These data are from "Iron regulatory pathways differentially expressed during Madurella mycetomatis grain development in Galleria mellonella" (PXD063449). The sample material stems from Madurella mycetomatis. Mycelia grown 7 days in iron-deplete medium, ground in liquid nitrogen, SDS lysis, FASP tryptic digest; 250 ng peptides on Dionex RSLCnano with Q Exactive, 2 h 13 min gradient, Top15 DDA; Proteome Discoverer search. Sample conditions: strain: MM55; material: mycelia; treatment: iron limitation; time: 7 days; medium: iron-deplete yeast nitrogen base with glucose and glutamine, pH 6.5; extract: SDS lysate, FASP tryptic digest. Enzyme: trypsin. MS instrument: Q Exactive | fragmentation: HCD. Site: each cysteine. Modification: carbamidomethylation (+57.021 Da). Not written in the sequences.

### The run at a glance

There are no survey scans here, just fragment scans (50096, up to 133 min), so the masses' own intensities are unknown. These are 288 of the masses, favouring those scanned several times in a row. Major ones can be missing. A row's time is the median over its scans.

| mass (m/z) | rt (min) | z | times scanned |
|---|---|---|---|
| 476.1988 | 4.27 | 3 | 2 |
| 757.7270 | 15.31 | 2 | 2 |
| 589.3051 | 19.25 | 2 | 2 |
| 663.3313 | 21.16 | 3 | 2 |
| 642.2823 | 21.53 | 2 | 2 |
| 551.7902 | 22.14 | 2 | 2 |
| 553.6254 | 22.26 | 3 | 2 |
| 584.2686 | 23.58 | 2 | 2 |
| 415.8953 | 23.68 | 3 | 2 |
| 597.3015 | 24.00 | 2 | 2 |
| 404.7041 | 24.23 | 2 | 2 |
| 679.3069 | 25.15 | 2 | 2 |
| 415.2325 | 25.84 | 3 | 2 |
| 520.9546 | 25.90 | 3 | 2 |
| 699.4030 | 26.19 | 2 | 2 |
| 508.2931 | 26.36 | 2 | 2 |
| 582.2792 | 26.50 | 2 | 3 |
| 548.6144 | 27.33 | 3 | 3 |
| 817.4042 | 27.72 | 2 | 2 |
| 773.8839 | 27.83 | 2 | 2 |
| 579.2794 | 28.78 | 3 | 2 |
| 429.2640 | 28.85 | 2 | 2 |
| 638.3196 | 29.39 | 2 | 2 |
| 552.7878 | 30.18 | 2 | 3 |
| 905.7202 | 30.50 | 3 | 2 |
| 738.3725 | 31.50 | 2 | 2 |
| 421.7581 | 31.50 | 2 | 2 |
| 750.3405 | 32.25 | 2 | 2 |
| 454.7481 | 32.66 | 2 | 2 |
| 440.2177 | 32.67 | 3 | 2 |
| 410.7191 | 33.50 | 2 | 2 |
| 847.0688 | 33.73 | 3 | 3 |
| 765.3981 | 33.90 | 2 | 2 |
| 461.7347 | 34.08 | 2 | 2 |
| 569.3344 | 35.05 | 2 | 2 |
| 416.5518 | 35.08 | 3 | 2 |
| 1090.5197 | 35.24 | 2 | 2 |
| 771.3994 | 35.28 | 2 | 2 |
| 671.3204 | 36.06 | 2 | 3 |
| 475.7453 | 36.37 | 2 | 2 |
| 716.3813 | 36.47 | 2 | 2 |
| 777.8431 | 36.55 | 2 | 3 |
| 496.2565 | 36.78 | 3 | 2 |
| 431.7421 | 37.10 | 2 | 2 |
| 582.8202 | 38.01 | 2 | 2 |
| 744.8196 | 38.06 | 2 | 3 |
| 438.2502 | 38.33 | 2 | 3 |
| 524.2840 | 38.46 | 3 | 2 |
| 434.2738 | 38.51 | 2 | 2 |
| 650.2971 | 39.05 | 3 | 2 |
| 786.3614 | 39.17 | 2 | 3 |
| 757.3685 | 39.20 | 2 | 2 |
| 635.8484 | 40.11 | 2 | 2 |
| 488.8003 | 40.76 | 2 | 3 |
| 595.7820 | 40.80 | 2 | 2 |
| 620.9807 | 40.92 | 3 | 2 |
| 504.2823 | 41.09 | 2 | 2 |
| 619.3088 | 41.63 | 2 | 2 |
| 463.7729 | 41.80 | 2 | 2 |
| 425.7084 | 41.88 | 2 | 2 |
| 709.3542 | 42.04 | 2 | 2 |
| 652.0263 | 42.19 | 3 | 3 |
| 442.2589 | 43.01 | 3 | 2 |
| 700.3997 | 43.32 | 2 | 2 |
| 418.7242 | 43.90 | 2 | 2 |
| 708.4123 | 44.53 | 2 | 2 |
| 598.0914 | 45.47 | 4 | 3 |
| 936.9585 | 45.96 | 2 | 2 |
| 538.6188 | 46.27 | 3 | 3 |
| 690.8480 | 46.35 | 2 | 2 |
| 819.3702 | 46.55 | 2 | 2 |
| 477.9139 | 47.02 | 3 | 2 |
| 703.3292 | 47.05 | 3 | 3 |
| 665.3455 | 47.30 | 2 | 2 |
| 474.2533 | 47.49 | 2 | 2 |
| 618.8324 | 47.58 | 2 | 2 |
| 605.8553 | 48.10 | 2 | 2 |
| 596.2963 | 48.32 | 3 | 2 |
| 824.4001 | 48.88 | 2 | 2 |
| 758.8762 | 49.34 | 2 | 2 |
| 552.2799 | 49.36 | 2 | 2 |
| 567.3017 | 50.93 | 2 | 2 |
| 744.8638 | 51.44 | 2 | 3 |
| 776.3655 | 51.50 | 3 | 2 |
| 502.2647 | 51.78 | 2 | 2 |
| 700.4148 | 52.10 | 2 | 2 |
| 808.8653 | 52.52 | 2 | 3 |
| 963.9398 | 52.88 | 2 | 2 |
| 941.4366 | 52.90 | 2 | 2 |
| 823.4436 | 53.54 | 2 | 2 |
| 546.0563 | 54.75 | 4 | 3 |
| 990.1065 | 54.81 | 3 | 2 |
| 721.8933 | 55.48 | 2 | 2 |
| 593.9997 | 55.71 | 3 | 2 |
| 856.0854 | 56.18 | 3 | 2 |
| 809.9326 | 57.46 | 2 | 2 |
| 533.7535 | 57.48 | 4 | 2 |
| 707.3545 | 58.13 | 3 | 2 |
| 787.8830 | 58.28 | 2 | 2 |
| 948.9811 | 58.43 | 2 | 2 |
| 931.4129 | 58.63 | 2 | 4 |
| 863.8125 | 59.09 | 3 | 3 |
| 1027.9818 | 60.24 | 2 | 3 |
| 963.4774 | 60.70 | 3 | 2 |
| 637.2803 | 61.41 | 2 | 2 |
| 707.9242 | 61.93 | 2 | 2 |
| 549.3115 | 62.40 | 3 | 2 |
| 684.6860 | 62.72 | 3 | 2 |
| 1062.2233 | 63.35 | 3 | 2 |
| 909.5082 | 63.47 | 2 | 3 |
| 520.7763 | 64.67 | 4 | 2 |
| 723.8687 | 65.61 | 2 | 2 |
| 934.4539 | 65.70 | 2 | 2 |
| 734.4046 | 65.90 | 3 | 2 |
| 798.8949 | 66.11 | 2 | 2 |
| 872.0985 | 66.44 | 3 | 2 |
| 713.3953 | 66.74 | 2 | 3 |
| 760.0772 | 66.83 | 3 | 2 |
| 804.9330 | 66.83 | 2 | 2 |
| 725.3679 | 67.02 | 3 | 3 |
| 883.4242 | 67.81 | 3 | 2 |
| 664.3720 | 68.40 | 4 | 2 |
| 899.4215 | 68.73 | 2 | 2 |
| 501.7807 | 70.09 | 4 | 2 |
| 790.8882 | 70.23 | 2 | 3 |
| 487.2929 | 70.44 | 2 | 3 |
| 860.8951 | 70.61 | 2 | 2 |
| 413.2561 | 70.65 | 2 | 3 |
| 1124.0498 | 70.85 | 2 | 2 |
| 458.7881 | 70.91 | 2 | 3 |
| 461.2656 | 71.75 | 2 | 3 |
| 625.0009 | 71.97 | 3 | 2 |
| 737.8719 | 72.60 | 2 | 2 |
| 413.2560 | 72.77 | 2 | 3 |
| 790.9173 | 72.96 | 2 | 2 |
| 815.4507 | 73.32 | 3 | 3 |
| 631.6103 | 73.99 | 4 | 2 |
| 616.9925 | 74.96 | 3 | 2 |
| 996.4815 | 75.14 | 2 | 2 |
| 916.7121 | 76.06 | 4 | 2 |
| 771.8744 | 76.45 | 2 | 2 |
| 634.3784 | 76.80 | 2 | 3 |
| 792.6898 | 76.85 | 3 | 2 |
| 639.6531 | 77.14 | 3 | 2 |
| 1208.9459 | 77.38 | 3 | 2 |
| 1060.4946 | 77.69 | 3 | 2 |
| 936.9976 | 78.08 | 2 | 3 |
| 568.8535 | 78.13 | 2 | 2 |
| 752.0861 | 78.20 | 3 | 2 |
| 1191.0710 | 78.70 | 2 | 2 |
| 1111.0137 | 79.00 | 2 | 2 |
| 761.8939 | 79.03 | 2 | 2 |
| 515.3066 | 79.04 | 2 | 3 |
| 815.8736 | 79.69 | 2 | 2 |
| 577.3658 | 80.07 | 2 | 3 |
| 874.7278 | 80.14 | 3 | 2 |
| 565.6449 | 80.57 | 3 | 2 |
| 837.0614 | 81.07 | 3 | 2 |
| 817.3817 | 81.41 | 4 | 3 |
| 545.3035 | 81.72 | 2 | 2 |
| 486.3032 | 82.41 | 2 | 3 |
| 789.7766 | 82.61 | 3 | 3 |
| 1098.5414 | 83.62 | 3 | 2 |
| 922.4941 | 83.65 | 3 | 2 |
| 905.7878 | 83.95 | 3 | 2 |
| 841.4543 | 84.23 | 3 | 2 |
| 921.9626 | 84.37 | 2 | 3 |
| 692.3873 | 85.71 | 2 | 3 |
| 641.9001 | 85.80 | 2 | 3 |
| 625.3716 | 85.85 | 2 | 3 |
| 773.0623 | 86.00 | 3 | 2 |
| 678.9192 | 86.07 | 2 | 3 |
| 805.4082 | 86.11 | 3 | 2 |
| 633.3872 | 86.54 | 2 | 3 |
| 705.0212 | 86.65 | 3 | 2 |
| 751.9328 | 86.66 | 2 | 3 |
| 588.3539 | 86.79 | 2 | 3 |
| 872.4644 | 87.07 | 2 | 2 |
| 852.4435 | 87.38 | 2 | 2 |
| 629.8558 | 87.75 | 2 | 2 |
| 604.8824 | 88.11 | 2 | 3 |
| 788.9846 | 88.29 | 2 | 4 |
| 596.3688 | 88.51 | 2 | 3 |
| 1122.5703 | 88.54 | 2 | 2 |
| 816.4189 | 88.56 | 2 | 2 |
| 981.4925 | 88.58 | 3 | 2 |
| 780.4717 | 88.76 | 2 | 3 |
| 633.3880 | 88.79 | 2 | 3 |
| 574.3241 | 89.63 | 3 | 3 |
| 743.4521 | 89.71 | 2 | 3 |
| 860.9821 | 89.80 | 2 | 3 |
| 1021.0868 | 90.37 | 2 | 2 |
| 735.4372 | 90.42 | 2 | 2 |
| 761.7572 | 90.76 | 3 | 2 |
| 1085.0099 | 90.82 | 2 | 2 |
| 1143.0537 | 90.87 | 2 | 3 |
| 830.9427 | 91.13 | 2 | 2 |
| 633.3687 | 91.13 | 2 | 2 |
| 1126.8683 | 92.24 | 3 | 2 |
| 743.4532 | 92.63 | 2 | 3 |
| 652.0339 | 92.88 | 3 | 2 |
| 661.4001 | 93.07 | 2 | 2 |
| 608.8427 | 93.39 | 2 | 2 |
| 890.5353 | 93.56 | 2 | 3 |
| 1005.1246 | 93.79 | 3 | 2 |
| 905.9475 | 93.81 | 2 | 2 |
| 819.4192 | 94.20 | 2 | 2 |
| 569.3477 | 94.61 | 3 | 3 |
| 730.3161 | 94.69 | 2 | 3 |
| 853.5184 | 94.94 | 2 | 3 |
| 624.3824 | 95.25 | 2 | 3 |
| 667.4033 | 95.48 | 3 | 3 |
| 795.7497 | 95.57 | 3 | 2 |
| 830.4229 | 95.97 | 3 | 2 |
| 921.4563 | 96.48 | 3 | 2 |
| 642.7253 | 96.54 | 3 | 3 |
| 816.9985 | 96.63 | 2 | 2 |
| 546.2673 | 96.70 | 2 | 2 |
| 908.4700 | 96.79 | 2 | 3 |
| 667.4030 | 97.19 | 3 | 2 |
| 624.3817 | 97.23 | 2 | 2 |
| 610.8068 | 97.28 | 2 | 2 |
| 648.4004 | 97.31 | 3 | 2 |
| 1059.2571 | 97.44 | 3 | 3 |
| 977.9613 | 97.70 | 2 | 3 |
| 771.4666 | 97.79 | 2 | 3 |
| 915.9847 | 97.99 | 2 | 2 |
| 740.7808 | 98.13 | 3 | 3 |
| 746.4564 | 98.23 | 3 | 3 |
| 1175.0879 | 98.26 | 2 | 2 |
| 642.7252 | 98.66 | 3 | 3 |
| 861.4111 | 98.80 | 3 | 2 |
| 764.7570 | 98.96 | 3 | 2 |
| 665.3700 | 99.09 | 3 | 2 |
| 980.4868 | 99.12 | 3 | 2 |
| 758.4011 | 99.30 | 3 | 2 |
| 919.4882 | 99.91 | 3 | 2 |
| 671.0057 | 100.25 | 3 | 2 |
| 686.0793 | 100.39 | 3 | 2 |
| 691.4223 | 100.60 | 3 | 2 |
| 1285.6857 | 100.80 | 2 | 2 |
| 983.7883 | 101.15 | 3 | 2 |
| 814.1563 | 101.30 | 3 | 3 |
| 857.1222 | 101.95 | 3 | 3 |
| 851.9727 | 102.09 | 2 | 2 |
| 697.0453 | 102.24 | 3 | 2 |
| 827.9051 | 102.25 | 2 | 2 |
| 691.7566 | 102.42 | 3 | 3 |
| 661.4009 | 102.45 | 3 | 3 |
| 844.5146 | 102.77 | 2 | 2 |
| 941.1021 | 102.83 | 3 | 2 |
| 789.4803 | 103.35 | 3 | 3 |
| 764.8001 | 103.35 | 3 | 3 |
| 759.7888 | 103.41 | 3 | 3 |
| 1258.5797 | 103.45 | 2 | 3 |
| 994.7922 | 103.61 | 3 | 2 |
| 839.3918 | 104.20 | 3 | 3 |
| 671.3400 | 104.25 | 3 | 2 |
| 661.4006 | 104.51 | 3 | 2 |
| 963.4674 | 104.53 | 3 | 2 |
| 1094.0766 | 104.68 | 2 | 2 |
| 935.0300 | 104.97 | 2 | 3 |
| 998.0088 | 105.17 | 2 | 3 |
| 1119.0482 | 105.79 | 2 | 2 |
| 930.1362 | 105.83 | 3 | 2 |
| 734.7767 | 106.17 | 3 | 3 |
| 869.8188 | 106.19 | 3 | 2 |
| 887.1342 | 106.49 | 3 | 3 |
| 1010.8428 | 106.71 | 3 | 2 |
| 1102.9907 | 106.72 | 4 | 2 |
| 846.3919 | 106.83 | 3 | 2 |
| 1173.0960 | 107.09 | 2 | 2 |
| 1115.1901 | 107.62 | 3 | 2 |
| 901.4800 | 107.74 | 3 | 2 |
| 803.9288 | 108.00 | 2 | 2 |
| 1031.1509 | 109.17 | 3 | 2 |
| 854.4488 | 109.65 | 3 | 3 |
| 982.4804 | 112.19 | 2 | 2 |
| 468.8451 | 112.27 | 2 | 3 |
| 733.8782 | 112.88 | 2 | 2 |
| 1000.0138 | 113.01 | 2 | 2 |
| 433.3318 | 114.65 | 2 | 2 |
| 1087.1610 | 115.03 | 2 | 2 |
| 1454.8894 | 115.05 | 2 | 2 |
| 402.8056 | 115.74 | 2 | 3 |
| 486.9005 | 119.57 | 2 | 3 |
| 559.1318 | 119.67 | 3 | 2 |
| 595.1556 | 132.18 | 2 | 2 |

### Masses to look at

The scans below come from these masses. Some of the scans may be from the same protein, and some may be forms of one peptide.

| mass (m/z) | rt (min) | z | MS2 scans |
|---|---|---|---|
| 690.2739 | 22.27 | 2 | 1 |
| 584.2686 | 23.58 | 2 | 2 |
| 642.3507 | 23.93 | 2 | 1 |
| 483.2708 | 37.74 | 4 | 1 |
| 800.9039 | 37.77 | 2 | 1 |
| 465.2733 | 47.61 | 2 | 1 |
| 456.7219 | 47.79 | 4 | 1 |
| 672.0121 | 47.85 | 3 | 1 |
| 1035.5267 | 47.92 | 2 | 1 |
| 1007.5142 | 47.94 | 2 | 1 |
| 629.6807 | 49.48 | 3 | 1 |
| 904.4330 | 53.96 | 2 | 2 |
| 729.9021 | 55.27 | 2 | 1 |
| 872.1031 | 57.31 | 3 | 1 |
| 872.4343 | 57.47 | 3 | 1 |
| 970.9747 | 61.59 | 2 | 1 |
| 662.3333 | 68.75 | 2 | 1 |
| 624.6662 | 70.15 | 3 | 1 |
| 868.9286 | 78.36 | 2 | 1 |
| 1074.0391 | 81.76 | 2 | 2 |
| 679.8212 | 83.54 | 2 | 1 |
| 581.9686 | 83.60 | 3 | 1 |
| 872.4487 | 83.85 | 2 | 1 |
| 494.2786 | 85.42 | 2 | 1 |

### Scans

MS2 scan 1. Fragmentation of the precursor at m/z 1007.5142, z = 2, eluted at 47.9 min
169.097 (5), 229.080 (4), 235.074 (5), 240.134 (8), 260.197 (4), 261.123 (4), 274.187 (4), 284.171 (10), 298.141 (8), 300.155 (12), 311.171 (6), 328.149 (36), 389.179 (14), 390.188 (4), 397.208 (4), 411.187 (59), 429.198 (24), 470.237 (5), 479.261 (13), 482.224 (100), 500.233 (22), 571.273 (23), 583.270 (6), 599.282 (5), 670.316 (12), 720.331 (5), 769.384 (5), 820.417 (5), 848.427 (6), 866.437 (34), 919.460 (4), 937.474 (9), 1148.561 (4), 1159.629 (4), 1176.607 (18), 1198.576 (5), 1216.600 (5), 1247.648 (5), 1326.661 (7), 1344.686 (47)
Peptide: [+42.0106]-ADVTAAVPAPAAAPVAEGEHK, probability 0.99
Source protein: Metal homeostasis factor ATX1 (MMYC01_201985, A0A175WGX6)
Peak identities:
169.097 (5) "int. PA", 229.080 (4) "b2", 235.074 (5) "unknown", 240.134 (8) "int. APA", 260.197 (4) "unknown", 261.123 (4) "unknown", 274.187 (4) "unknown", 284.171 (10) "y2", 298.141 (8) "unknown", 300.155 (12) "a3", 311.171 (6) "int. APAA", 328.149 (36) "b3", 389.179 (14) "unknown", 390.188 (4) "unknown", 397.208 (4) "int. PVAE", 411.187 (59) "b4-H2O", 429.198 (24) "b4", 470.237 (5) "y4", 479.261 (13) "int. PAPAAA", 482.224 (100) "b5-H2O", 500.233 (22) "b5", 571.273 (23) "b6", 583.270 (6) "int. PVAEGE", 599.282 (5) "y5", 670.316 (12) "y6", 720.331 (5) "unknown", 769.384 (5) "y7", 820.417 (5) "b9-H2O", 848.427 (6) "y8-H2O", 866.437 (34) "y8", 919.460 (4) "y9-H2O", 937.474 (9) "y9", 1148.561 (4) "unknown", 1159.629 (4) "unknown", 1176.607 (18) "y12", 1198.576 (5) "unknown", 1216.600 (5) "unknown", 1247.648 (5) "y13", 1326.661 (7) "y14-H2O", 1344.686 (47) "y14"

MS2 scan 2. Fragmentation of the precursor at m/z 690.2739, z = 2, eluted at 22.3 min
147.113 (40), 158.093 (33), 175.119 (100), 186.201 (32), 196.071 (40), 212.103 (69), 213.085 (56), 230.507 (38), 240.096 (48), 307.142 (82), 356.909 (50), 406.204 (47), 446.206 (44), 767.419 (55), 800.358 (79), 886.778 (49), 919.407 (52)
Peptide: GSSTSCFSCVCK, probability 0.60
Source protein: Vacuolar sorting protein Vps3844 C-terminal domain-containing protein (MMYC01_205468, A0A175W0L2), if the peptide is right
Peak identities:
147.113 (40) "y1", 158.093 (33) "unknown", 175.119 (100) "unknown", 186.201 (32) "unknown", 196.071 (40) "unknown", 212.103 (69) "unknown", 213.085 (56) "unknown", 230.507 (38) "unknown", 240.096 (48) "unknown", 307.142 (82) "y2", 356.909 (50) "unknown", 406.204 (47) "y3", 446.206 (44) "unknown", 767.419 (55) "unknown", 800.358 (79) "y6", 886.778 (49) "unknown", 919.407 (52) "unknown"

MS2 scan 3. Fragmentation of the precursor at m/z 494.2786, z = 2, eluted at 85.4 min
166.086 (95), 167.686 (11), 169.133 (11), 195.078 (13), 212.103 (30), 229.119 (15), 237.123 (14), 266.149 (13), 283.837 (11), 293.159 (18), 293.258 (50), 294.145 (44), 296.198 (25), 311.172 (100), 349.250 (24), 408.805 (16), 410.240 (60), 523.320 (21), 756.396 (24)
Peptide: NPVVILDAF, probability 0.99
Source protein: Thioredoxin (MMYC01_201612, A0A175WBW5)
Peak identities:
166.086 (95) "y1", 167.686 (11) "unknown", 169.133 (11) "unknown", 195.078 (13) "b2-NH3", 212.103 (30) "b2", 229.119 (15) "int. LD", 237.123 (14) "y2", 266.149 (13) "unknown", 283.837 (11) "unknown", 293.159 (18) "b3-H2O", 293.258 (50) "unknown", 294.145 (44) "b3-NH3", 296.198 (25) "int. PVV", 311.172 (100) "b3", 349.250 (24) "unknown", 408.805 (16) "unknown", 410.240 (60) "b4", 523.320 (21) "b5", 756.396 (24) "unknown"

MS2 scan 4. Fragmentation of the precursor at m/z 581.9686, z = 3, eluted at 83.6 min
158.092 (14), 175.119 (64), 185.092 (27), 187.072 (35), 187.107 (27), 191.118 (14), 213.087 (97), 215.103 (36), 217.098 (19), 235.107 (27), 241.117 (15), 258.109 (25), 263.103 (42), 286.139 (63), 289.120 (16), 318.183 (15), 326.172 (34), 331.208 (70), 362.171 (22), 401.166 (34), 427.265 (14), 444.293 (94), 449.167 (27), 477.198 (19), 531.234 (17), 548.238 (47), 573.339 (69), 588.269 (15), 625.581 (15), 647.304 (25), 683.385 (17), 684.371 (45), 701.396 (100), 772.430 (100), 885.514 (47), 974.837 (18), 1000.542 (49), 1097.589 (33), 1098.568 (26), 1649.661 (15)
Peptide: FDVDAVPDLAQELGVR, probability 0.99
Source protein: Thioredoxin (MMYC01_201612, A0A175WBW5)
Peak identities:
158.092 (14) "y1-NH3", 175.119 (64) "y1", 185.092 (27) "int. PD-CO", 187.072 (35) "int. DA", 187.107 (27) "int. DV-CO", 191.118 (14) "unknown", 213.087 (97) "int. PD", 215.103 (36) "int. DV", 217.098 (19) "unknown", 235.107 (27) "a2", 241.117 (15) "unknown", 258.109 (25) "int. QE", 263.103 (42) "b2", 286.139 (63) "int. VDA", 289.120 (16) "unknown", 318.183 (15) "unknown", 326.172 (34) "int. PDL", 331.208 (70) "y3", 362.171 (22) "b3", 401.166 (34) "int. DVDA", 427.265 (14) "y4-NH3", 444.293 (94) "y4", 449.167 (27) "unknown", 477.198 (19) "b4", 531.234 (17) "unknown", 548.238 (47) "b5", 573.339 (69) "y5", 588.269 (15) "unknown", 625.581 (15) "unknown", 647.304 (25) "b6", 683.385 (17) "y6-H2O", 684.371 (45) "y6-NH3", 701.396 (100) "y6", 772.430 (100) "y7", 885.514 (47) "y8", 974.837 (18) "unknown", 1000.542 (49) "y9", 1097.589 (33) "y10", 1098.568 (26) "unknown", 1649.661 (15) "unknown"

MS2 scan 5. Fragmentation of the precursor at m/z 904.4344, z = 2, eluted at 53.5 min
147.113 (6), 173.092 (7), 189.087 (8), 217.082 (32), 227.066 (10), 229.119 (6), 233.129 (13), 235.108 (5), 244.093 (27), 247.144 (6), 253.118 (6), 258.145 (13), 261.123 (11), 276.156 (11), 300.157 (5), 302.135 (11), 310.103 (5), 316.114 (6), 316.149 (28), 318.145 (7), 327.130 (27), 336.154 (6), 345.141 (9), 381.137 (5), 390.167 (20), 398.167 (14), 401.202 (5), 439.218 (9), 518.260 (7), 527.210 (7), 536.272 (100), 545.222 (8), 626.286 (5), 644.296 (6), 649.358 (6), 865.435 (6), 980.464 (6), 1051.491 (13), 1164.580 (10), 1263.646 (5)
Peptide: DQTAEVIADESLPYEK, probability 0.99
Source protein: Metal homeostasis factor ATX1 (MMYC01_201985, A0A175WGX6)
Peak identities:
147.113 (6) "y1", 173.092 (7) "int. TA", 189.087 (8) "int. ES-CO", 217.082 (32) "int. ES", 227.066 (10) "b2-NH3", 229.119 (6) "int. EV", 233.129 (13) "int. PY-CO", 235.108 (5) "unknown", 244.093 (27) "b2", 247.144 (6) "unknown", 253.118 (6) "unknown", 258.145 (13) "y2-H2O", 261.123 (11) "int. PY", 276.156 (11) "y2", 300.157 (5) "int. AEV", 302.135 (11) "int. TAE", 310.103 (5) "unknown", 316.114 (6) "int. ADE", 316.149 (28) "unknown", 318.145 (7) "unknown", 327.130 (27) "b3-H2O", 336.154 (6) "unknown", 345.141 (9) "b3", 381.137 (5) "unknown", 390.167 (20) "int. PYE", 398.167 (14) "b4-H2O", 401.202 (5) "int. TAEV", 439.218 (9) "y3", 518.260 (7) "y4-H2O", 527.210 (7) "b5-H2O", 536.272 (100) "y4", 545.222 (8) "b5", 626.286 (5) "unknown", 644.296 (6) "unknown", 649.358 (6) "y5", 865.435 (6) "y7", 980.464 (6) "y8", 1051.491 (13) "y9", 1164.580 (10) "y10", 1263.646 (5) "y11"

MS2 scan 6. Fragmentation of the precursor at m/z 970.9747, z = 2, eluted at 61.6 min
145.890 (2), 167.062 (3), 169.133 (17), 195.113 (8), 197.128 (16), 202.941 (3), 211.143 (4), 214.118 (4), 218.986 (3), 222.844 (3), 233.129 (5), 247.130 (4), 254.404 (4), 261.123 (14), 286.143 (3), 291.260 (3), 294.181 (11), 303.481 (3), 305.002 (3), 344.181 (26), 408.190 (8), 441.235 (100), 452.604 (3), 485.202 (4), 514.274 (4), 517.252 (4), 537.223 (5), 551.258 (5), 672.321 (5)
Peptide: VNTGTADGVEQSVELPPVE, probability 0.60
Source protein: Metal homeostasis factor ATX1 (MMYC01_201985, A0A175WGX6), if the peptide is right
Peak identities:
145.890 (2) "unknown", 167.062 (3) "unknown", 169.133 (17) "int. PV-CO", 195.113 (8) "int. PP", 197.128 (16) "int. PV", 202.941 (3) "unknown", 211.143 (4) "int. LP", 214.118 (4) "b2", 218.986 (3) "unknown", 222.844 (3) "unknown", 233.129 (5) "unknown", 247.130 (4) "y2", 254.404 (4) "unknown", 261.123 (14) "unknown", 286.143 (3) "unknown", 291.260 (3) "unknown", 294.181 (11) "int. PPV", 303.481 (3) "unknown", 305.002 (3) "unknown", 344.181 (26) "y3", 408.190 (8) "unknown", 441.235 (100) "y4", 452.604 (3) "unknown", 485.202 (4) "unknown", 514.274 (4) "unknown", 517.252 (4) "unknown", 537.223 (5) "unknown", 551.258 (5) "unknown", 672.321 (5) "unknown"

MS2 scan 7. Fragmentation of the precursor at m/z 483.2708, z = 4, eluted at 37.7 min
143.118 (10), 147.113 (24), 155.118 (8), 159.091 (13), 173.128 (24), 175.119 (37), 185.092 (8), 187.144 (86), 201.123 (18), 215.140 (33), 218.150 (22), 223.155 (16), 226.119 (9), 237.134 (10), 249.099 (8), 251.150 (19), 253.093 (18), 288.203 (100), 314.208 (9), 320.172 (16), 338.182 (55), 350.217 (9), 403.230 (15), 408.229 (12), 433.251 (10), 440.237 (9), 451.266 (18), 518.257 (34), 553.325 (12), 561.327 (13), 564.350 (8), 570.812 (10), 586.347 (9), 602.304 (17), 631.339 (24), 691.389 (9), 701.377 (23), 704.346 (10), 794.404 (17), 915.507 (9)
Peptide: TVHILATTEQFKETIAK, probability 0.90
Source protein: Thioredoxin (MMYC01_201612, A0A175WBW5)
Peak identities:
143.118 (10) "unknown", 147.113 (24) "y1", 155.118 (8) "unknown", 159.091 (13) "unknown", 173.128 (24) "a2", 175.119 (37) "unknown", 185.092 (8) "unknown", 187.144 (86) "unknown", 201.123 (18) "b2", 215.140 (33) "unknown", 218.150 (22) "y2", 223.155 (16) "unknown", 226.119 (9) "unknown", 237.134 (10) "unknown", 249.099 (8) "unknown", 251.150 (19) "unknown", 253.093 (18) "unknown", 288.203 (100) "unknown", 314.208 (9) "y3-NH3", 320.172 (16) "b3-H2O", 338.182 (55) "b3", 350.217 (9) "int. VHI", 403.230 (15) "unknown", 408.229 (12) "unknown", 433.251 (10) "b4-H2O", 440.237 (9) "unknown", 451.266 (18) "b4", 518.257 (34) "unknown", 553.325 (12) "unknown", 561.327 (13) "y5", 564.350 (8) "b5", 570.812 (10) "unknown", 586.347 (9) "unknown", 602.304 (17) "unknown", 631.339 (24) "unknown", 691.389 (9) "unknown", 701.377 (23) "unknown", 704.346 (10) "unknown", 794.404 (17) "unknown", 915.507 (9) "unknown"
Apparently also in the isolation window: TLVVIHHDPQYLDDIR/4 at m/z 484.26, with y1 175.12 | b2 215.14 | y2 288.20 | y3 403.23 | y4 518.26 | y5 631.34 | y6 794.40 | b8 915.51

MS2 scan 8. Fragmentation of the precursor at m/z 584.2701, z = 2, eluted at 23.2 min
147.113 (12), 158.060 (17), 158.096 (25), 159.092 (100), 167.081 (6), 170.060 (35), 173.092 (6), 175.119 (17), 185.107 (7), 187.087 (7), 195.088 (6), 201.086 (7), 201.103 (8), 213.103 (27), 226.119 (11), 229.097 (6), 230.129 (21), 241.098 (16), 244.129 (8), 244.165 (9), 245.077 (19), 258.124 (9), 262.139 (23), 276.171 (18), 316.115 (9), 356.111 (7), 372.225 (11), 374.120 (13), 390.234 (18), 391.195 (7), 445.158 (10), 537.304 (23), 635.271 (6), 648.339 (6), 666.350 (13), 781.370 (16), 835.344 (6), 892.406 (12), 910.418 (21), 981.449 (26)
Peptide: WAEDEFKDK, probability 0.99
Source protein: Thioredoxin (MMYC01_201612, A0A175WBW5)
Peak identities:
147.113 (12) "y1", 158.060 (17) "unknown", 158.096 (25) "unknown", 159.092 (100) "Imm-W", 167.081 (6) "unknown", 170.060 (35) "unknown", 173.092 (6) "int. AE-CO", 175.119 (17) "unknown", 185.107 (7) "unknown", 187.087 (7) "unknown", 195.088 (6) "unknown", 201.086 (7) "int. AE", 201.103 (8) "unknown", 213.103 (27) "unknown", 226.119 (11) "unknown", 229.097 (6) "unknown", 230.129 (21) "a2", 241.098 (16) "unknown", 244.129 (8) "y2-H2O", 244.165 (9) "unknown", 245.077 (19) "int. ED", 258.124 (9) "b2", 262.139 (23) "y2", 276.171 (18) "int. FK", 316.115 (9) "int. AED", 356.111 (7) "int. EDE-H2O", 372.225 (11) "y3-H2O", 374.120 (13) "int. EDE", 390.234 (18) "y3", 391.195 (7) "y6++", 445.158 (10) "int. AEDE", 537.304 (23) "y4", 635.271 (6) "unknown", 648.339 (6) "y5-H2O", 666.350 (13) "y5", 781.370 (16) "y6", 835.344 (6) "unknown", 892.406 (12) "y7-H2O", 910.418 (21) "y7", 981.449 (26) "y8"

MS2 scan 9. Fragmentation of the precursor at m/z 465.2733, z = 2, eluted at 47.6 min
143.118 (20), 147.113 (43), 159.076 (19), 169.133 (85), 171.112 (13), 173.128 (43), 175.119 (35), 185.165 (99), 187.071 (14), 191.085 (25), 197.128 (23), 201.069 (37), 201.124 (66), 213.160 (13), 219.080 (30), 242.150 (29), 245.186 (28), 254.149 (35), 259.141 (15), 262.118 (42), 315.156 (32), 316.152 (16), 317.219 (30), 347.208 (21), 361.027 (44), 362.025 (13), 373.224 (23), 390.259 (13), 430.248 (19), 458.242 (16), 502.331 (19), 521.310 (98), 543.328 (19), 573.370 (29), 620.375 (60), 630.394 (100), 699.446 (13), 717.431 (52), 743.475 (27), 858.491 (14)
Peptide: ADLGALLTR, probability 0.99
Source protein: Alpha-acetolactate decarboxylase (MMYC01_205379, A0A175VPJ4)
Peak identities:
143.118 (20) "unknown", 147.113 (43) "unknown", 159.076 (19) "a2", 169.133 (85) "unknown", 171.112 (13) "unknown", 173.128 (43) "unknown", 175.119 (35) "y1", 185.165 (99) "unknown", 187.071 (14) "b2", 191.085 (25) "unknown", 197.128 (23) "unknown", 201.069 (37) "unknown", 201.124 (66) "unknown", 213.160 (13) "unknown", 219.080 (30) "unknown", 242.150 (29) "unknown", 245.186 (28) "unknown", 254.149 (35) "unknown", 259.141 (15) "y2-NH3", 262.118 (42) "unknown", 315.156 (32) "unknown", 316.152 (16) "unknown", 317.219 (30) "unknown", 347.208 (21) "unknown", 361.027 (44) "unknown", 362.025 (13) "unknown", 373.224 (23) "unknown", 390.259 (13) "unknown", 430.248 (19) "unknown", 458.242 (16) "unknown", 502.331 (19) "y4", 521.310 (98) "unknown", 543.328 (19) "unknown", 573.370 (29) "y5", 620.375 (60) "unknown", 630.394 (100) "y6", 699.446 (13) "unknown", 717.431 (52) "unknown", 743.475 (27) "y7", 858.491 (14) "y8"
Apparently also in the isolation window: LVPVGFGIK/2 at m/z 465.29, with y1 147.11 | b2 213.16 | y3 317.22 | y5 521.31 | y6 620.38 | y7 717.43

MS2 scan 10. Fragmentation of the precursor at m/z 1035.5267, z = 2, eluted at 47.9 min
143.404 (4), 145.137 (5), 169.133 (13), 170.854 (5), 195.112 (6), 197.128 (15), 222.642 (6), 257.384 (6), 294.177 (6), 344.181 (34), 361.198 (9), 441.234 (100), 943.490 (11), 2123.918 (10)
Peptide: KVNTGTADGVEQSVELPPVE via the M+1 peak, probability 0.60
Source protein: Metal homeostasis factor ATX1 (MMYC01_201985, A0A175WGX6), if the peptide is right
Peak identities:
143.404 (4) "unknown", 145.137 (5) "unknown", 169.133 (13) "int. PV-CO", 170.854 (5) "unknown", 195.112 (6) "int. PP", 197.128 (15) "int. PV", 222.642 (6) "unknown", 257.384 (6) "unknown", 294.177 (6) "unknown", 344.181 (34) "y3", 361.198 (9) "unknown", 441.234 (100) "y4", 943.490 (11) "b10", 2123.918 (10) "unknown"

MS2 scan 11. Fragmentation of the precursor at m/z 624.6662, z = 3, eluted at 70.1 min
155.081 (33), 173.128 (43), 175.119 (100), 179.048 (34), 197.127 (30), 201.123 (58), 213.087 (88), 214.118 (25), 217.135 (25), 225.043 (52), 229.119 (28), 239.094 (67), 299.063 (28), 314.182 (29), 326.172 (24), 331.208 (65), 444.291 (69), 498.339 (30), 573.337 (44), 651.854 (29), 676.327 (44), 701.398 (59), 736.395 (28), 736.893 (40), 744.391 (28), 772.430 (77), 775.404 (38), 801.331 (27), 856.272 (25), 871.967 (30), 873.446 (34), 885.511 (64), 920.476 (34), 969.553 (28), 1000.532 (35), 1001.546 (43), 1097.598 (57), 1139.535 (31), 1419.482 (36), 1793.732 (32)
Compared with scan 4, this peptide measures about 128.09 Da heavier. Recurring here: that scan's y3, y4, y5, y6, y7, y8, y9 and y10. Moved by the same mass: scan 4's b5 to 676.33 (b6 here), b6 to 775.40 (b7 here).
Peptide: KFDVDAVPDLAQELGVR, probability 0.99
Source protein: Thioredoxin (MMYC01_201612, A0A175WBW5)
Peak identities:
155.081 (33) "unknown", 173.128 (43) "unknown", 175.119 (100) "y1", 179.048 (34) "unknown", 197.127 (30) "int. VP", 201.123 (58) "int. DL-CO", 213.087 (88) "int. PD", 214.118 (25) "unknown", 217.135 (25) "unknown", 225.043 (52) "unknown", 229.119 (28) "int. DL", 239.094 (67) "unknown", 299.063 (28) "unknown", 314.182 (29) "y3-NH3", 326.172 (24) "int. PDL", 331.208 (65) "y3", 444.291 (69) "y4", 498.339 (30) "unknown", 573.337 (44) "y5", 651.854 (29) "unknown", 676.327 (44) "b6", 701.398 (59) "y6", 736.395 (28) "unknown", 736.893 (40) "unknown", 744.391 (28) "unknown", 772.430 (77) "y7", 775.404 (38) "b7", 801.331 (27) "unknown", 856.272 (25) "unknown", 871.967 (30) "unknown", 873.446 (34) "unknown", 885.511 (64) "y8", 920.476 (34) "unknown", 969.553 (28) "unknown", 1000.532 (35) "y9", 1001.546 (43) "unknown", 1097.598 (57) "y10", 1139.535 (31) "unknown", 1419.482 (36) "unknown", 1793.732 (32) "unknown"

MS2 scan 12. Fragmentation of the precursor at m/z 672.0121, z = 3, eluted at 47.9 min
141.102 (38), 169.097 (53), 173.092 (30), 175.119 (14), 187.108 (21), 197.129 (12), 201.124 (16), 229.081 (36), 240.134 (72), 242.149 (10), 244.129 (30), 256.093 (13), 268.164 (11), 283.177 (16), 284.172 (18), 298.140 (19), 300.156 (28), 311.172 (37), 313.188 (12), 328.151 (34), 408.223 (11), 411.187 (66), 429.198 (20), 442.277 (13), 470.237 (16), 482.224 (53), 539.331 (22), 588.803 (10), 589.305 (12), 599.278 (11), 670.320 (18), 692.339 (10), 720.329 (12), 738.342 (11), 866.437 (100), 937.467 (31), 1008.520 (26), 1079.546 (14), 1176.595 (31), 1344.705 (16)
Same neutral mass as scan 1, in a different charge state and at about the same time. Recurring here: that scan's b4, y2, y4, y5, y6, y8, y9 and y12.
Peptide: [+42.0106]-ADVTAAVPAPAAAPVAEGEHK, probability 0.99
Source protein: Metal homeostasis factor ATX1 (MMYC01_201985, A0A175WGX6)
Peak identities:
141.102 (38) "int. PA-CO", 169.097 (53) "int. PA", 173.092 (30) "int. TA", 175.119 (14) "unknown", 187.108 (21) "unknown", 197.129 (12) "int. VP", 201.124 (16) "int. VT", 229.081 (36) "b2", 240.134 (72) "int. APA", 242.149 (10) "int. AAV", 244.129 (30) "int. TAA", 256.093 (13) "unknown", 268.164 (11) "int. AVP", 283.177 (16) "unknown", 284.172 (18) "y2", 298.140 (19) "unknown", 300.156 (28) "a3", 311.172 (37) "int. APAA", 313.188 (12) "unknown", 328.151 (34) "b3", 408.223 (11) "int. PAPAA", 411.187 (66) "b4-H2O", 429.198 (20) "b4", 442.277 (13) "unknown", 470.237 (16) "y4", 482.224 (53) "b5-H2O", 539.331 (22) "unknown", 588.803 (10) "y12++", 589.305 (12) "y12++ M+1", 599.278 (11) "y5", 670.320 (18) "y6", 692.339 (10) "unknown", 720.329 (12) "unknown", 738.342 (11) "unknown", 866.437 (100) "y8", 937.467 (31) "y9", 1008.520 (26) "y10", 1079.546 (14) "y11", 1176.595 (31) "y12", 1344.705 (16) "b15"

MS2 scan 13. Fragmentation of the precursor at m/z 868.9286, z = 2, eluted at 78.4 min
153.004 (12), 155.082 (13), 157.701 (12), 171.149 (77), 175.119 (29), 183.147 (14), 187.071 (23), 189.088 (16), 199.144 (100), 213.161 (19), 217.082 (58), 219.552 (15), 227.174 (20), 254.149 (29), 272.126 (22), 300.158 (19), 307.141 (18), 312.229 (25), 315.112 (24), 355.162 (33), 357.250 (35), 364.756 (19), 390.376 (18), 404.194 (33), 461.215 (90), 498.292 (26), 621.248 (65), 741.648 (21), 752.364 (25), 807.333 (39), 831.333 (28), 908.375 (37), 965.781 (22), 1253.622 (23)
Peptide: VVILDAFATWCGPCK, probability 0.99
Source protein: Thioredoxin (MMYC01_201612, A0A175WBW5)
Peak identities:
153.004 (12) "unknown", 155.082 (13) "int. GP", 157.701 (12) "unknown", 171.149 (77) "a2", 175.119 (29) "unknown", 183.147 (14) "unknown", 187.071 (23) "int. DA", 189.088 (16) "unknown", 199.144 (100) "b2", 213.161 (19) "int. VI", 217.082 (58) "unknown", 219.552 (15) "unknown", 227.174 (20) "int. IL", 254.149 (29) "unknown", 272.126 (22) "unknown", 300.158 (19) "int. LDA", 307.141 (18) "y2", 312.229 (25) "b3", 315.112 (24) "int. CGP", 355.162 (33) "unknown", 357.250 (35) "unknown", 364.756 (19) "unknown", 390.376 (18) "unknown", 404.194 (33) "y3", 461.215 (90) "y4", 498.292 (26) "unknown", 621.248 (65) "y5", 741.648 (21) "unknown", 752.364 (25) "unknown", 807.333 (39) "y6", 831.333 (28) "unknown", 908.375 (37) "y7", 965.781 (22) "unknown", 1253.622 (23) "unknown"

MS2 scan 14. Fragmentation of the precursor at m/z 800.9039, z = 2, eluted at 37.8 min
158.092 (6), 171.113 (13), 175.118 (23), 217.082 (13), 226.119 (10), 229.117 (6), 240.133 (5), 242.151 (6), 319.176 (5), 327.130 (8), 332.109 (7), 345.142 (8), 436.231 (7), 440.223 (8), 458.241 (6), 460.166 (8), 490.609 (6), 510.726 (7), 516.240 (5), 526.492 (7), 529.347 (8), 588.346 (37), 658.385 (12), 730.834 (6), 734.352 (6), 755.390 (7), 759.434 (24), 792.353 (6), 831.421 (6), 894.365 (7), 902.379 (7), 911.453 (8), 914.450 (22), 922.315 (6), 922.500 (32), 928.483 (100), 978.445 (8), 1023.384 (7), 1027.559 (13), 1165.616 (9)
Peptide: unidentified

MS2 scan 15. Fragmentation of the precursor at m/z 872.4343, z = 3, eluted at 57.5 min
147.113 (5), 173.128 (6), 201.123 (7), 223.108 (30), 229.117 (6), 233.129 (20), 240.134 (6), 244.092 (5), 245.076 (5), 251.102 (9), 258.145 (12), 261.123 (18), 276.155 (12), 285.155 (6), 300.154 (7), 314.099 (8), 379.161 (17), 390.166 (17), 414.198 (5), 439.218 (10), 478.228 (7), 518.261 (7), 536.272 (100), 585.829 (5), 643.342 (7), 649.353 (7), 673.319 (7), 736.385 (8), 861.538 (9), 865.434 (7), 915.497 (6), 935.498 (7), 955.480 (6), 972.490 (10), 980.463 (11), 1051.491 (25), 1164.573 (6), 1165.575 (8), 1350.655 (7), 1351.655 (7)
Peptide: SYQVSLKDQTAEVIADESLPYEK via the M+2 peak, probability 0.95
Source protein: Metal homeostasis factor ATX1 (MMYC01_201985, A0A175WGX6)
Peak identities:
147.113 (5) "y1", 173.128 (6) "int. SL-CO", 201.123 (7) "int. SL", 223.108 (30) "a2", 229.117 (6) "int. EV", 233.129 (20) "int. PY-CO", 240.134 (6) "unknown", 244.092 (5) "int. DQ", 245.076 (5) "int. DE", 251.102 (9) "b2", 258.145 (12) "y2-H2O", 261.123 (18) "int. PY", 276.155 (12) "y2", 285.155 (6) "unknown", 300.154 (7) "int. AEV", 314.099 (8) "unknown", 379.161 (17) "b3", 390.166 (17) "int. PYE", 414.198 (5) "unknown", 439.218 (10) "y3", 478.228 (7) "b4", 518.261 (7) "y4-H2O", 536.272 (100) "y4", 585.829 (5) "unknown", 643.342 (7) "unknown", 649.353 (7) "y5", 673.319 (7) "unknown", 736.385 (8) "y6", 861.538 (9) "unknown", 865.434 (7) "y7", 915.497 (6) "unknown", 935.498 (7) "unknown", 955.480 (6) "unknown", 972.490 (10) "unknown", 980.463 (11) "y8", 1051.491 (25) "y9", 1164.573 (6) "y10", 1165.575 (8) "y10 M+1", 1350.655 (7) "b12", 1351.655 (7) "b12 M+1"

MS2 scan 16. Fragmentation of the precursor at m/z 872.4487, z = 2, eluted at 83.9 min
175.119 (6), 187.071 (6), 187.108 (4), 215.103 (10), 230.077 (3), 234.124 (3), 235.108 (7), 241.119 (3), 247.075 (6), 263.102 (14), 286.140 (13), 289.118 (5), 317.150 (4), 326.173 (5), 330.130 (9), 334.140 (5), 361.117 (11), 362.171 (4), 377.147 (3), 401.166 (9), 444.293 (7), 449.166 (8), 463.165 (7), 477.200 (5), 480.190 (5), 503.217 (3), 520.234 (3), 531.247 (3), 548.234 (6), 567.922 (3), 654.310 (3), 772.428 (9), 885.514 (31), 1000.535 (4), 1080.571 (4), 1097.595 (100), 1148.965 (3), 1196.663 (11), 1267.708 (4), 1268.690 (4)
The same neutral mass as scan 4, at another charge and at about the same time. Recurring here: scan 4's b4, b5, y1, y4, y7, y8, y9 and y10.
Peptide: FDVDAVPDLAQELGVR, probability 0.99
Source protein: Thioredoxin (MMYC01_201612, A0A175WBW5)
Peak identities:
175.119 (6) "y1", 187.071 (6) "int. DA", 187.108 (4) "int. DV-CO", 215.103 (10) "int. DV", 230.077 (3) "unknown", 234.124 (3) "unknown", 235.108 (7) "a2", 241.119 (3) "unknown", 247.075 (6) "unknown", 263.102 (14) "b2", 286.140 (13) "int. VDA", 289.118 (5) "unknown", 317.150 (4) "unknown", 326.173 (5) "int. PDL", 330.130 (9) "int. DVD", 334.140 (5) "unknown", 361.117 (11) "unknown", 362.171 (4) "b3", 377.147 (3) "unknown", 401.166 (9) "int. DVDA", 444.293 (7) "y4", 449.166 (8) "unknown", 463.165 (7) "unknown", 477.200 (5) "b4", 480.190 (5) "unknown", 503.217 (3) "unknown", 520.234 (3) "unknown", 531.247 (3) "unknown", 548.234 (6) "b5", 567.922 (3) "unknown", 654.310 (3) "int. PDLAQE", 772.428 (9) "y7", 885.514 (31) "y8", 1000.535 (4) "y9", 1080.571 (4) "y10-NH3", 1097.595 (100) "y10", 1148.965 (3) "unknown", 1196.663 (11) "y11", 1267.708 (4) "y12", 1268.690 (4) "unknown"

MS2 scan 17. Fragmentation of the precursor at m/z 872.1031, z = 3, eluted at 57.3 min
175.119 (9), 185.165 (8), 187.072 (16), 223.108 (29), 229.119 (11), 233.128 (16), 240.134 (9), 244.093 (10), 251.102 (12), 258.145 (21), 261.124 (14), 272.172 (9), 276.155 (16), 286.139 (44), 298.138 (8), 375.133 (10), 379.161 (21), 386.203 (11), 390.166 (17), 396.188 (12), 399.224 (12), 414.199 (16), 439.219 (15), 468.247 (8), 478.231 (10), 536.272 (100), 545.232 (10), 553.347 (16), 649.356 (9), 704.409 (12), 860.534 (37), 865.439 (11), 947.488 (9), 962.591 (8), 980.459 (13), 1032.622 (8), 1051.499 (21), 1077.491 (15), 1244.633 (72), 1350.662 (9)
Peptide: SYQVSLKDQTAEVIADESLPYEK via the M+1 peak, probability 0.99
Source protein: Metal homeostasis factor ATX1 (MMYC01_201985, A0A175WGX6)
Peak identities:
175.119 (9) "unknown", 185.165 (8) "unknown", 187.072 (16) "unknown", 223.108 (29) "a2", 229.119 (11) "unknown", 233.128 (16) "unknown", 240.134 (9) "unknown", 244.093 (10) "unknown", 251.102 (12) "b2", 258.145 (21) "y2-H2O", 261.124 (14) "unknown", 272.172 (9) "unknown", 276.155 (16) "y2", 286.139 (44) "unknown", 298.138 (8) "unknown", 375.133 (10) "unknown", 379.161 (21) "b3", 386.203 (11) "unknown", 390.166 (17) "int. PYE", 396.188 (12) "unknown", 399.224 (12) "int. VIAD", 414.199 (16) "unknown", 439.219 (15) "y3", 468.247 (8) "unknown", 478.231 (10) "b4", 536.272 (100) "y4", 545.232 (10) "unknown", 553.347 (16) "unknown", 649.356 (9) "y5", 704.409 (12) "unknown", 860.534 (37) "unknown", 865.439 (11) "y7", 947.488 (9) "unknown", 962.591 (8) "unknown", 980.459 (13) "y8", 1032.622 (8) "unknown", 1051.499 (21) "y9", 1077.491 (15) "unknown", 1244.633 (72) "unknown", 1350.662 (9) "b12"

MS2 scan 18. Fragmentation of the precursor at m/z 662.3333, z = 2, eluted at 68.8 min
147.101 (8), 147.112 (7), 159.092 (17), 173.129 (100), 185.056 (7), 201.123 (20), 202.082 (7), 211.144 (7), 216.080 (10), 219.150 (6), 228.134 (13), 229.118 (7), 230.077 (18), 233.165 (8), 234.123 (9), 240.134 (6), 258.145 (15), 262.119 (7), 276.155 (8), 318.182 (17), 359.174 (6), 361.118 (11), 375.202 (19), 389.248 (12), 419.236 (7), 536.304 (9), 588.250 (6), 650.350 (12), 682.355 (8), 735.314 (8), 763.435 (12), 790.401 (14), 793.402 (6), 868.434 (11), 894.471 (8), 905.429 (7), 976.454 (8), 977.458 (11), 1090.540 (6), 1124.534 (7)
Peptide: SIDNMLNFIEK, probability 0.99
Source protein: COP9 signalosome complex subunit 2 (MMYC01_206191, A0A175W0Z6)
Peak identities:
147.101 (8) "unknown", 147.112 (7) "y1", 159.092 (17) "unknown", 173.129 (100) "a2", 185.056 (7) "unknown", 201.123 (20) "b2", 202.082 (7) "unknown", 211.144 (7) "unknown", 216.080 (10) "unknown", 219.150 (6) "unknown", 228.134 (13) "unknown", 229.118 (7) "unknown", 230.077 (18) "unknown", 233.165 (8) "unknown", 234.123 (9) "unknown", 240.134 (6) "unknown", 258.145 (15) "y2-H2O", 262.119 (7) "unknown", 276.155 (8) "y2", 318.182 (17) "unknown", 359.174 (6) "int. NML", 361.118 (11) "int. DNM", 375.202 (19) "int. LNF", 389.248 (12) "unknown", 419.236 (7) "unknown", 536.304 (9) "y4", 588.250 (6) "unknown", 650.350 (12) "y5", 682.355 (8) "unknown", 735.314 (8) "unknown", 763.435 (12) "y6", 790.401 (14) "unknown", 793.402 (6) "unknown", 868.434 (11) "unknown", 894.471 (8) "y7", 905.429 (7) "unknown", 976.454 (8) "unknown", 977.458 (11) "unknown", 1090.540 (6) "unknown", 1124.534 (7) "unknown"

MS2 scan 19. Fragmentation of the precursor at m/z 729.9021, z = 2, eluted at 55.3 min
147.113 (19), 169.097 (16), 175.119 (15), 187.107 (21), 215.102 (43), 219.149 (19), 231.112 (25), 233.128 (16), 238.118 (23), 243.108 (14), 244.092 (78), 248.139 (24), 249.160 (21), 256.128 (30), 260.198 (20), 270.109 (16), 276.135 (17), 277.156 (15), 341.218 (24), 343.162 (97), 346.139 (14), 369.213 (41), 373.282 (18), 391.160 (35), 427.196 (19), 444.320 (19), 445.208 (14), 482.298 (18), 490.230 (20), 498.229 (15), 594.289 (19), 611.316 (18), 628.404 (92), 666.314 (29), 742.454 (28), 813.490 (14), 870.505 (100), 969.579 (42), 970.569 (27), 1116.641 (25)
Peptide: VDQFVGANPSALLK, probability 0.99
Source protein: Thioredoxin (MMYC01_201612, A0A175WBW5)
Peak identities:
147.113 (19) "y1", 169.097 (16) "unknown", 175.119 (15) "unknown", 187.107 (21) "a2", 215.102 (43) "b2", 219.149 (19) "unknown", 231.112 (25) "unknown", 233.128 (16) "unknown", 238.118 (23) "int. PSA-H2O", 243.108 (14) "int. GAN", 244.092 (78) "int. DQ", 248.139 (24) "int. QF-CO", 249.160 (21) "unknown", 256.128 (30) "int. PSA", 260.198 (20) "y2", 270.109 (16) "unknown", 276.135 (17) "int. QF", 277.156 (15) "unknown", 341.218 (24) "unknown", 343.162 (97) "b3", 346.139 (14) "unknown", 369.213 (41) "int. PSAL", 373.282 (18) "y3", 391.160 (35) "int. DQF", 427.196 (19) "unknown", 444.320 (19) "y4", 445.208 (14) "unknown", 482.298 (18) "int. PSALL", 490.230 (20) "b4", 498.229 (15) "unknown", 594.289 (19) "unknown", 611.316 (18) "unknown", 628.404 (92) "y6", 666.314 (29) "unknown", 742.454 (28) "y7", 813.490 (14) "y8", 870.505 (100) "y9", 969.579 (42) "y10", 970.569 (27) "unknown", 1116.641 (25) "y11"

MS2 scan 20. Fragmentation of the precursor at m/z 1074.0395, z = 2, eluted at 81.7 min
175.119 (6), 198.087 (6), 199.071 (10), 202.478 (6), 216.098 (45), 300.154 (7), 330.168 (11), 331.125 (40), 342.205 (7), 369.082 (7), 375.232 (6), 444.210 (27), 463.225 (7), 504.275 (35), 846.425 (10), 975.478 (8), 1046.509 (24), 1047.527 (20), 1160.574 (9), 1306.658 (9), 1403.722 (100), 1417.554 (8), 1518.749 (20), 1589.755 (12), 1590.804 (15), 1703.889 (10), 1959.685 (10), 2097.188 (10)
Peptide: NTDLLADPFIAENIDEVTR via the M+1 peak, probability 0.99
Source protein: COP9 signalosome complex subunit 2 (MMYC01_206191, A0A175W0Z6)
Peak identities:
175.119 (6) "y1", 198.087 (6) "b2-H2O", 199.071 (10) "b2-NH3", 202.478 (6) "unknown", 216.098 (45) "b2", 300.154 (7) "int. LAD", 330.168 (11) "int. TDL", 331.125 (40) "b3", 342.205 (7) "int. DLL", 369.082 (7) "unknown", 375.232 (6) "y3", 444.210 (27) "b4", 463.225 (7) "unknown", 504.275 (35) "y4", 846.425 (10) "y7", 975.478 (8) "y8", 1046.509 (24) "y9", 1047.527 (20) "unknown", 1160.574 (9) "unknown", 1306.658 (9) "y11", 1403.722 (100) "y12", 1417.554 (8) "unknown", 1518.749 (20) "y13", 1589.755 (12) "y14", 1590.804 (15) "unknown", 1703.889 (10) "unknown", 1959.685 (10) "unknown", 2097.188 (10) "unknown"

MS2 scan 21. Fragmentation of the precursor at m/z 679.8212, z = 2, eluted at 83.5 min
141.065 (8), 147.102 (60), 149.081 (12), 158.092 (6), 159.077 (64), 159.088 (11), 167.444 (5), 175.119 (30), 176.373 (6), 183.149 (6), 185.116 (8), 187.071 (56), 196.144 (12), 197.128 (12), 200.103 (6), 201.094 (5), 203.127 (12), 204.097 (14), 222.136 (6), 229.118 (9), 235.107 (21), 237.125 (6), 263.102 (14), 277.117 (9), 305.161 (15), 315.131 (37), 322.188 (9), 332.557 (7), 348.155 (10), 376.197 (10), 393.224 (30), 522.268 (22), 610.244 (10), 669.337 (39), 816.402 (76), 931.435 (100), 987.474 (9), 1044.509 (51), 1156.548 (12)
Peptide: DAQIDFFEAFR, probability 0.99
Source protein: COP9 signalosome complex subunit 2 (MMYC01_206191, A0A175W0Z6)
Peak identities:
141.065 (8) "unknown", 147.102 (60) "unknown", 149.081 (12) "unknown", 158.092 (6) "y1-NH3", 159.077 (64) "a2", 159.088 (11) "unknown", 167.444 (5) "unknown", 175.119 (30) "y1", 176.373 (6) "unknown", 183.149 (6) "unknown", 185.116 (8) "unknown", 187.071 (56) "b2", 196.144 (12) "unknown", 197.128 (12) "unknown", 200.103 (6) "int. AQ", 201.094 (5) "unknown", 203.127 (12) "unknown", 204.097 (14) "unknown", 222.136 (6) "unknown", 229.118 (9) "int. ID", 235.107 (21) "int. DF-CO", 237.125 (6) "unknown", 263.102 (14) "int. DF", 277.117 (9) "int. FE", 305.161 (15) "y2-NH3", 315.131 (37) "b3", 322.188 (9) "y2", 332.557 (7) "unknown", 348.155 (10) "int. FEA", 376.197 (10) "y3-NH3", 393.224 (30) "y3", 522.268 (22) "y4", 610.244 (10) "unknown", 669.337 (39) "y5", 816.402 (76) "y6", 931.435 (100) "y7", 987.474 (9) "unknown", 1044.509 (51) "y8", 1156.548 (12) "unknown"

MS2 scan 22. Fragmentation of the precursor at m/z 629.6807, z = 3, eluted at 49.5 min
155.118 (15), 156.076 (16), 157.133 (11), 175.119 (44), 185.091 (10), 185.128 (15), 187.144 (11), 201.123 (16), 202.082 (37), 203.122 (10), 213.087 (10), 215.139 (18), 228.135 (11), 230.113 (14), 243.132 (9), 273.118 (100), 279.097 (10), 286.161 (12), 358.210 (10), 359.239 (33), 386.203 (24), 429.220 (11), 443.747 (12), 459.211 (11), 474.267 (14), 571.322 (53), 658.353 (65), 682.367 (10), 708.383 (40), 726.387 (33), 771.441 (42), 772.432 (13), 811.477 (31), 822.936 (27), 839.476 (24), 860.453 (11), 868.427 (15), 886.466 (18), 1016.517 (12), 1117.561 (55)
Peptide: none found

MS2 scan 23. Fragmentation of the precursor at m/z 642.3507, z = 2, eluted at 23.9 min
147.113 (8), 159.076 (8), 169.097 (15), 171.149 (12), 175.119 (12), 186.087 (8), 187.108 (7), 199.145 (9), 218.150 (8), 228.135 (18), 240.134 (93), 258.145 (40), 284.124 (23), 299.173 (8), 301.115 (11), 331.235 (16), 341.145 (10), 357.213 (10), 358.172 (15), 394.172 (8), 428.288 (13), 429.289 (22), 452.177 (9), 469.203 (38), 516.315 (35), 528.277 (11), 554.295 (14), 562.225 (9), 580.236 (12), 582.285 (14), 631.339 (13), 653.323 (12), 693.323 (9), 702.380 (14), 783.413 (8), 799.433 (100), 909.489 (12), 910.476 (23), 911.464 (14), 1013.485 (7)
Peptide: ASVVQPADGQLAK, probability 0.99
Source protein: Vacuolar sorting protein Vps3844 C-terminal domain-containing protein (MMYC01_205468, A0A175W0L2)
Peak identities:
147.113 (8) "y1", 159.076 (8) "b2", 169.097 (15) "int. PA", 171.149 (12) "int. VV-CO", 175.119 (12) "unknown", 186.087 (8) "int. GQ", 187.108 (7) "int. SV", 199.145 (9) "int. VV", 218.150 (8) "y2", 228.135 (18) "int. VQ", 240.134 (93) "b3-H2O", 258.145 (40) "b3", 284.124 (23) "int. PAD", 299.173 (8) "int. GQL", 301.115 (11) "int. DGQ", 331.235 (16) "y3", 341.145 (10) "int. PADG", 357.213 (10) "b4", 358.172 (15) "unknown", 394.172 (8) "unknown", 428.288 (13) "unknown", 429.289 (22) "unknown", 452.177 (9) "unknown", 469.203 (38) "int. PADGQ", 516.315 (35) "y5", 528.277 (11) "unknown", 554.295 (14) "unknown", 562.225 (9) "unknown", 580.236 (12) "unknown", 582.285 (14) "int. PADGQL", 631.339 (13) "y6", 653.323 (12) "unknown", 693.323 (9) "unknown", 702.380 (14) "y7", 783.413 (8) "unknown", 799.433 (100) "y8", 909.489 (12) "unknown", 910.476 (23) "unknown", 911.464 (14) "unknown", 1013.485 (7) "unknown"

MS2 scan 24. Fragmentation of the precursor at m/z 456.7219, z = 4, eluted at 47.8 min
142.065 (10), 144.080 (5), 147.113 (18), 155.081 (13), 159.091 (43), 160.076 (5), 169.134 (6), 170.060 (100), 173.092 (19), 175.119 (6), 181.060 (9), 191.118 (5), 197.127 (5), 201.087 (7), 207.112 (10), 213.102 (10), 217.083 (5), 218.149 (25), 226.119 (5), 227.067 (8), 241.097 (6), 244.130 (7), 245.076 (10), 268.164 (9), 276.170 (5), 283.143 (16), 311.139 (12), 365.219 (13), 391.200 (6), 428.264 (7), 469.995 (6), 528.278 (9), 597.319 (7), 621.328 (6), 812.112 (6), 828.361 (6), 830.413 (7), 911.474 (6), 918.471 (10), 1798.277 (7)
Peptide: WAEDEFKDKFYFAK, probability 0.90
Source protein: Thioredoxin (MMYC01_201612, A0A175WBW5)
Peak identities:
142.065 (10) "unknown", 144.080 (5) "unknown", 147.113 (18) "y1", 155.081 (13) "unknown", 159.091 (43) "Imm-W", 160.076 (5) "unknown", 169.134 (6) "unknown", 170.060 (100) "unknown", 173.092 (19) "unknown", 175.119 (6) "unknown", 181.060 (9) "unknown", 191.118 (5) "unknown", 197.127 (5) "unknown", 201.087 (7) "unknown", 207.112 (10) "unknown", 213.102 (10) "unknown", 217.083 (5) "unknown", 218.149 (25) "y2", 226.119 (5) "unknown", 227.067 (8) "unknown", 241.097 (6) "unknown", 244.130 (7) "unknown", 245.076 (10) "unknown", 268.164 (9) "unknown", 276.170 (5) "unknown", 283.143 (16) "unknown", 311.139 (12) "unknown", 365.219 (13) "y3", 391.200 (6) "unknown", 428.264 (7) "unknown", 469.995 (6) "unknown", 528.278 (9) "y4", 597.319 (7) "y9++", 621.328 (6) "unknown", 812.112 (6) "unknown", 828.361 (6) "unknown", 830.413 (7) "unknown", 911.474 (6) "unknown", 918.471 (10) "y7", 1798.277 (7) "unknown"

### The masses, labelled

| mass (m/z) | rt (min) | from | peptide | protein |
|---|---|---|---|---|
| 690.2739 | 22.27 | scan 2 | GSSTSCFSCVCK (uncertain) | Vacuolar sorting protein Vps3844 C-terminal domain-containing protein (A0A175W0L2), if the peptide is right |
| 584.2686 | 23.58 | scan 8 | WAEDEFKDK | Thioredoxin (A0A175WBW5) |
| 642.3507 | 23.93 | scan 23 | ASVVQPADGQLAK | Vacuolar sorting protein Vps3844 C-terminal domain-containing protein (A0A175W0L2) |
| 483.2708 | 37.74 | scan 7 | TVHILATTEQFKETIAK | Thioredoxin (A0A175WBW5) |
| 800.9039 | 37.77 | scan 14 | unknown | - |
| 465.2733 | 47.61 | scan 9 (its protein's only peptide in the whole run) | ADLGALLTR | Alpha-acetolactate decarboxylase (A0A175VPJ4) (rests on one peptide) |
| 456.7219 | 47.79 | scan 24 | WAEDEFKDKFYFAK | Thioredoxin (A0A175WBW5) |
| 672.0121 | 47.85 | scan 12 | [+42.0106]-ADVTAAVPAPAAAPVAEGEHK | Metal homeostasis factor ATX1 (A0A175WGX6) |
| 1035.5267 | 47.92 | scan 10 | KVNTGTADGVEQSVELPPVE via the M+1 peak (uncertain) | Metal homeostasis factor ATX1 (A0A175WGX6), if the peptide is right |
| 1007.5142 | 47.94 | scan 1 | [+42.0106]-ADVTAAVPAPAAAPVAEGEHK | Metal homeostasis factor ATX1 (A0A175WGX6) |
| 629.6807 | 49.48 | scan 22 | unknown | - |
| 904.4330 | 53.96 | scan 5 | DQTAEVIADESLPYEK | Metal homeostasis factor ATX1 (A0A175WGX6) |
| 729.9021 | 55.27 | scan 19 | VDQFVGANPSALLK | Thioredoxin (A0A175WBW5) |
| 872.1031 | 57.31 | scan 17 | SYQVSLKDQTAEVIADESLPYEK via the M+1 peak | Metal homeostasis factor ATX1 (A0A175WGX6) |
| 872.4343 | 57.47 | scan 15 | SYQVSLKDQTAEVIADESLPYEK via the M+2 peak | Metal homeostasis factor ATX1 (A0A175WGX6) |
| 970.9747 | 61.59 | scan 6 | VNTGTADGVEQSVELPPVE (uncertain) | Metal homeostasis factor ATX1 (A0A175WGX6), if the peptide is right |
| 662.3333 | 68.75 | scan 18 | SIDNMLNFIEK | COP9 signalosome complex subunit 2 (A0A175W0Z6) |
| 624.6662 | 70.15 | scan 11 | KFDVDAVPDLAQELGVR | Thioredoxin (A0A175WBW5) |
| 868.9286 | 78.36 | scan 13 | VVILDAFATWCGPCK | Thioredoxin (A0A175WBW5) |
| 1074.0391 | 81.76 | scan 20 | NTDLLADPFIAENIDEVTR via the M+1 peak | COP9 signalosome complex subunit 2 (A0A175W0Z6) |
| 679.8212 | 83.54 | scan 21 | DAQIDFFEAFR | COP9 signalosome complex subunit 2 (A0A175W0Z6) |
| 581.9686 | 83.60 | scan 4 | FDVDAVPDLAQELGVR | Thioredoxin (A0A175WBW5) |
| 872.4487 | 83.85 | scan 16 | FDVDAVPDLAQELGVR | Thioredoxin (A0A175WBW5) |
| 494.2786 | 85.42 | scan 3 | NPVVILDAF | Thioredoxin (A0A175WBW5) |

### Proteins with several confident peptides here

- Scans 1, 5, 12, 15 and 17: 3 peptides of Metal homeostasis factor ATX1 (MMYC01_201985, A0A175WGX6). These scans cover residues 2-22 and 50-72 of its 102 residues. Scans 6 and 10 may belong here too.
- Scans 3, 4, 7, 8, 11, 13, 16, 19 and 24: 8 peptides of Thioredoxin (MMYC01_201612, A0A175WBW5). These scans cover residues 2-35, 44-73 and 87-100 of its 110 residues.
- Scans 18, 20 and 21: 3 peptides of COP9 signalosome complex subunit 2 (MMYC01_206191, A0A175W0Z6). These scans cover residues 110-120, 256-266 and 336-354 of its 496 residues.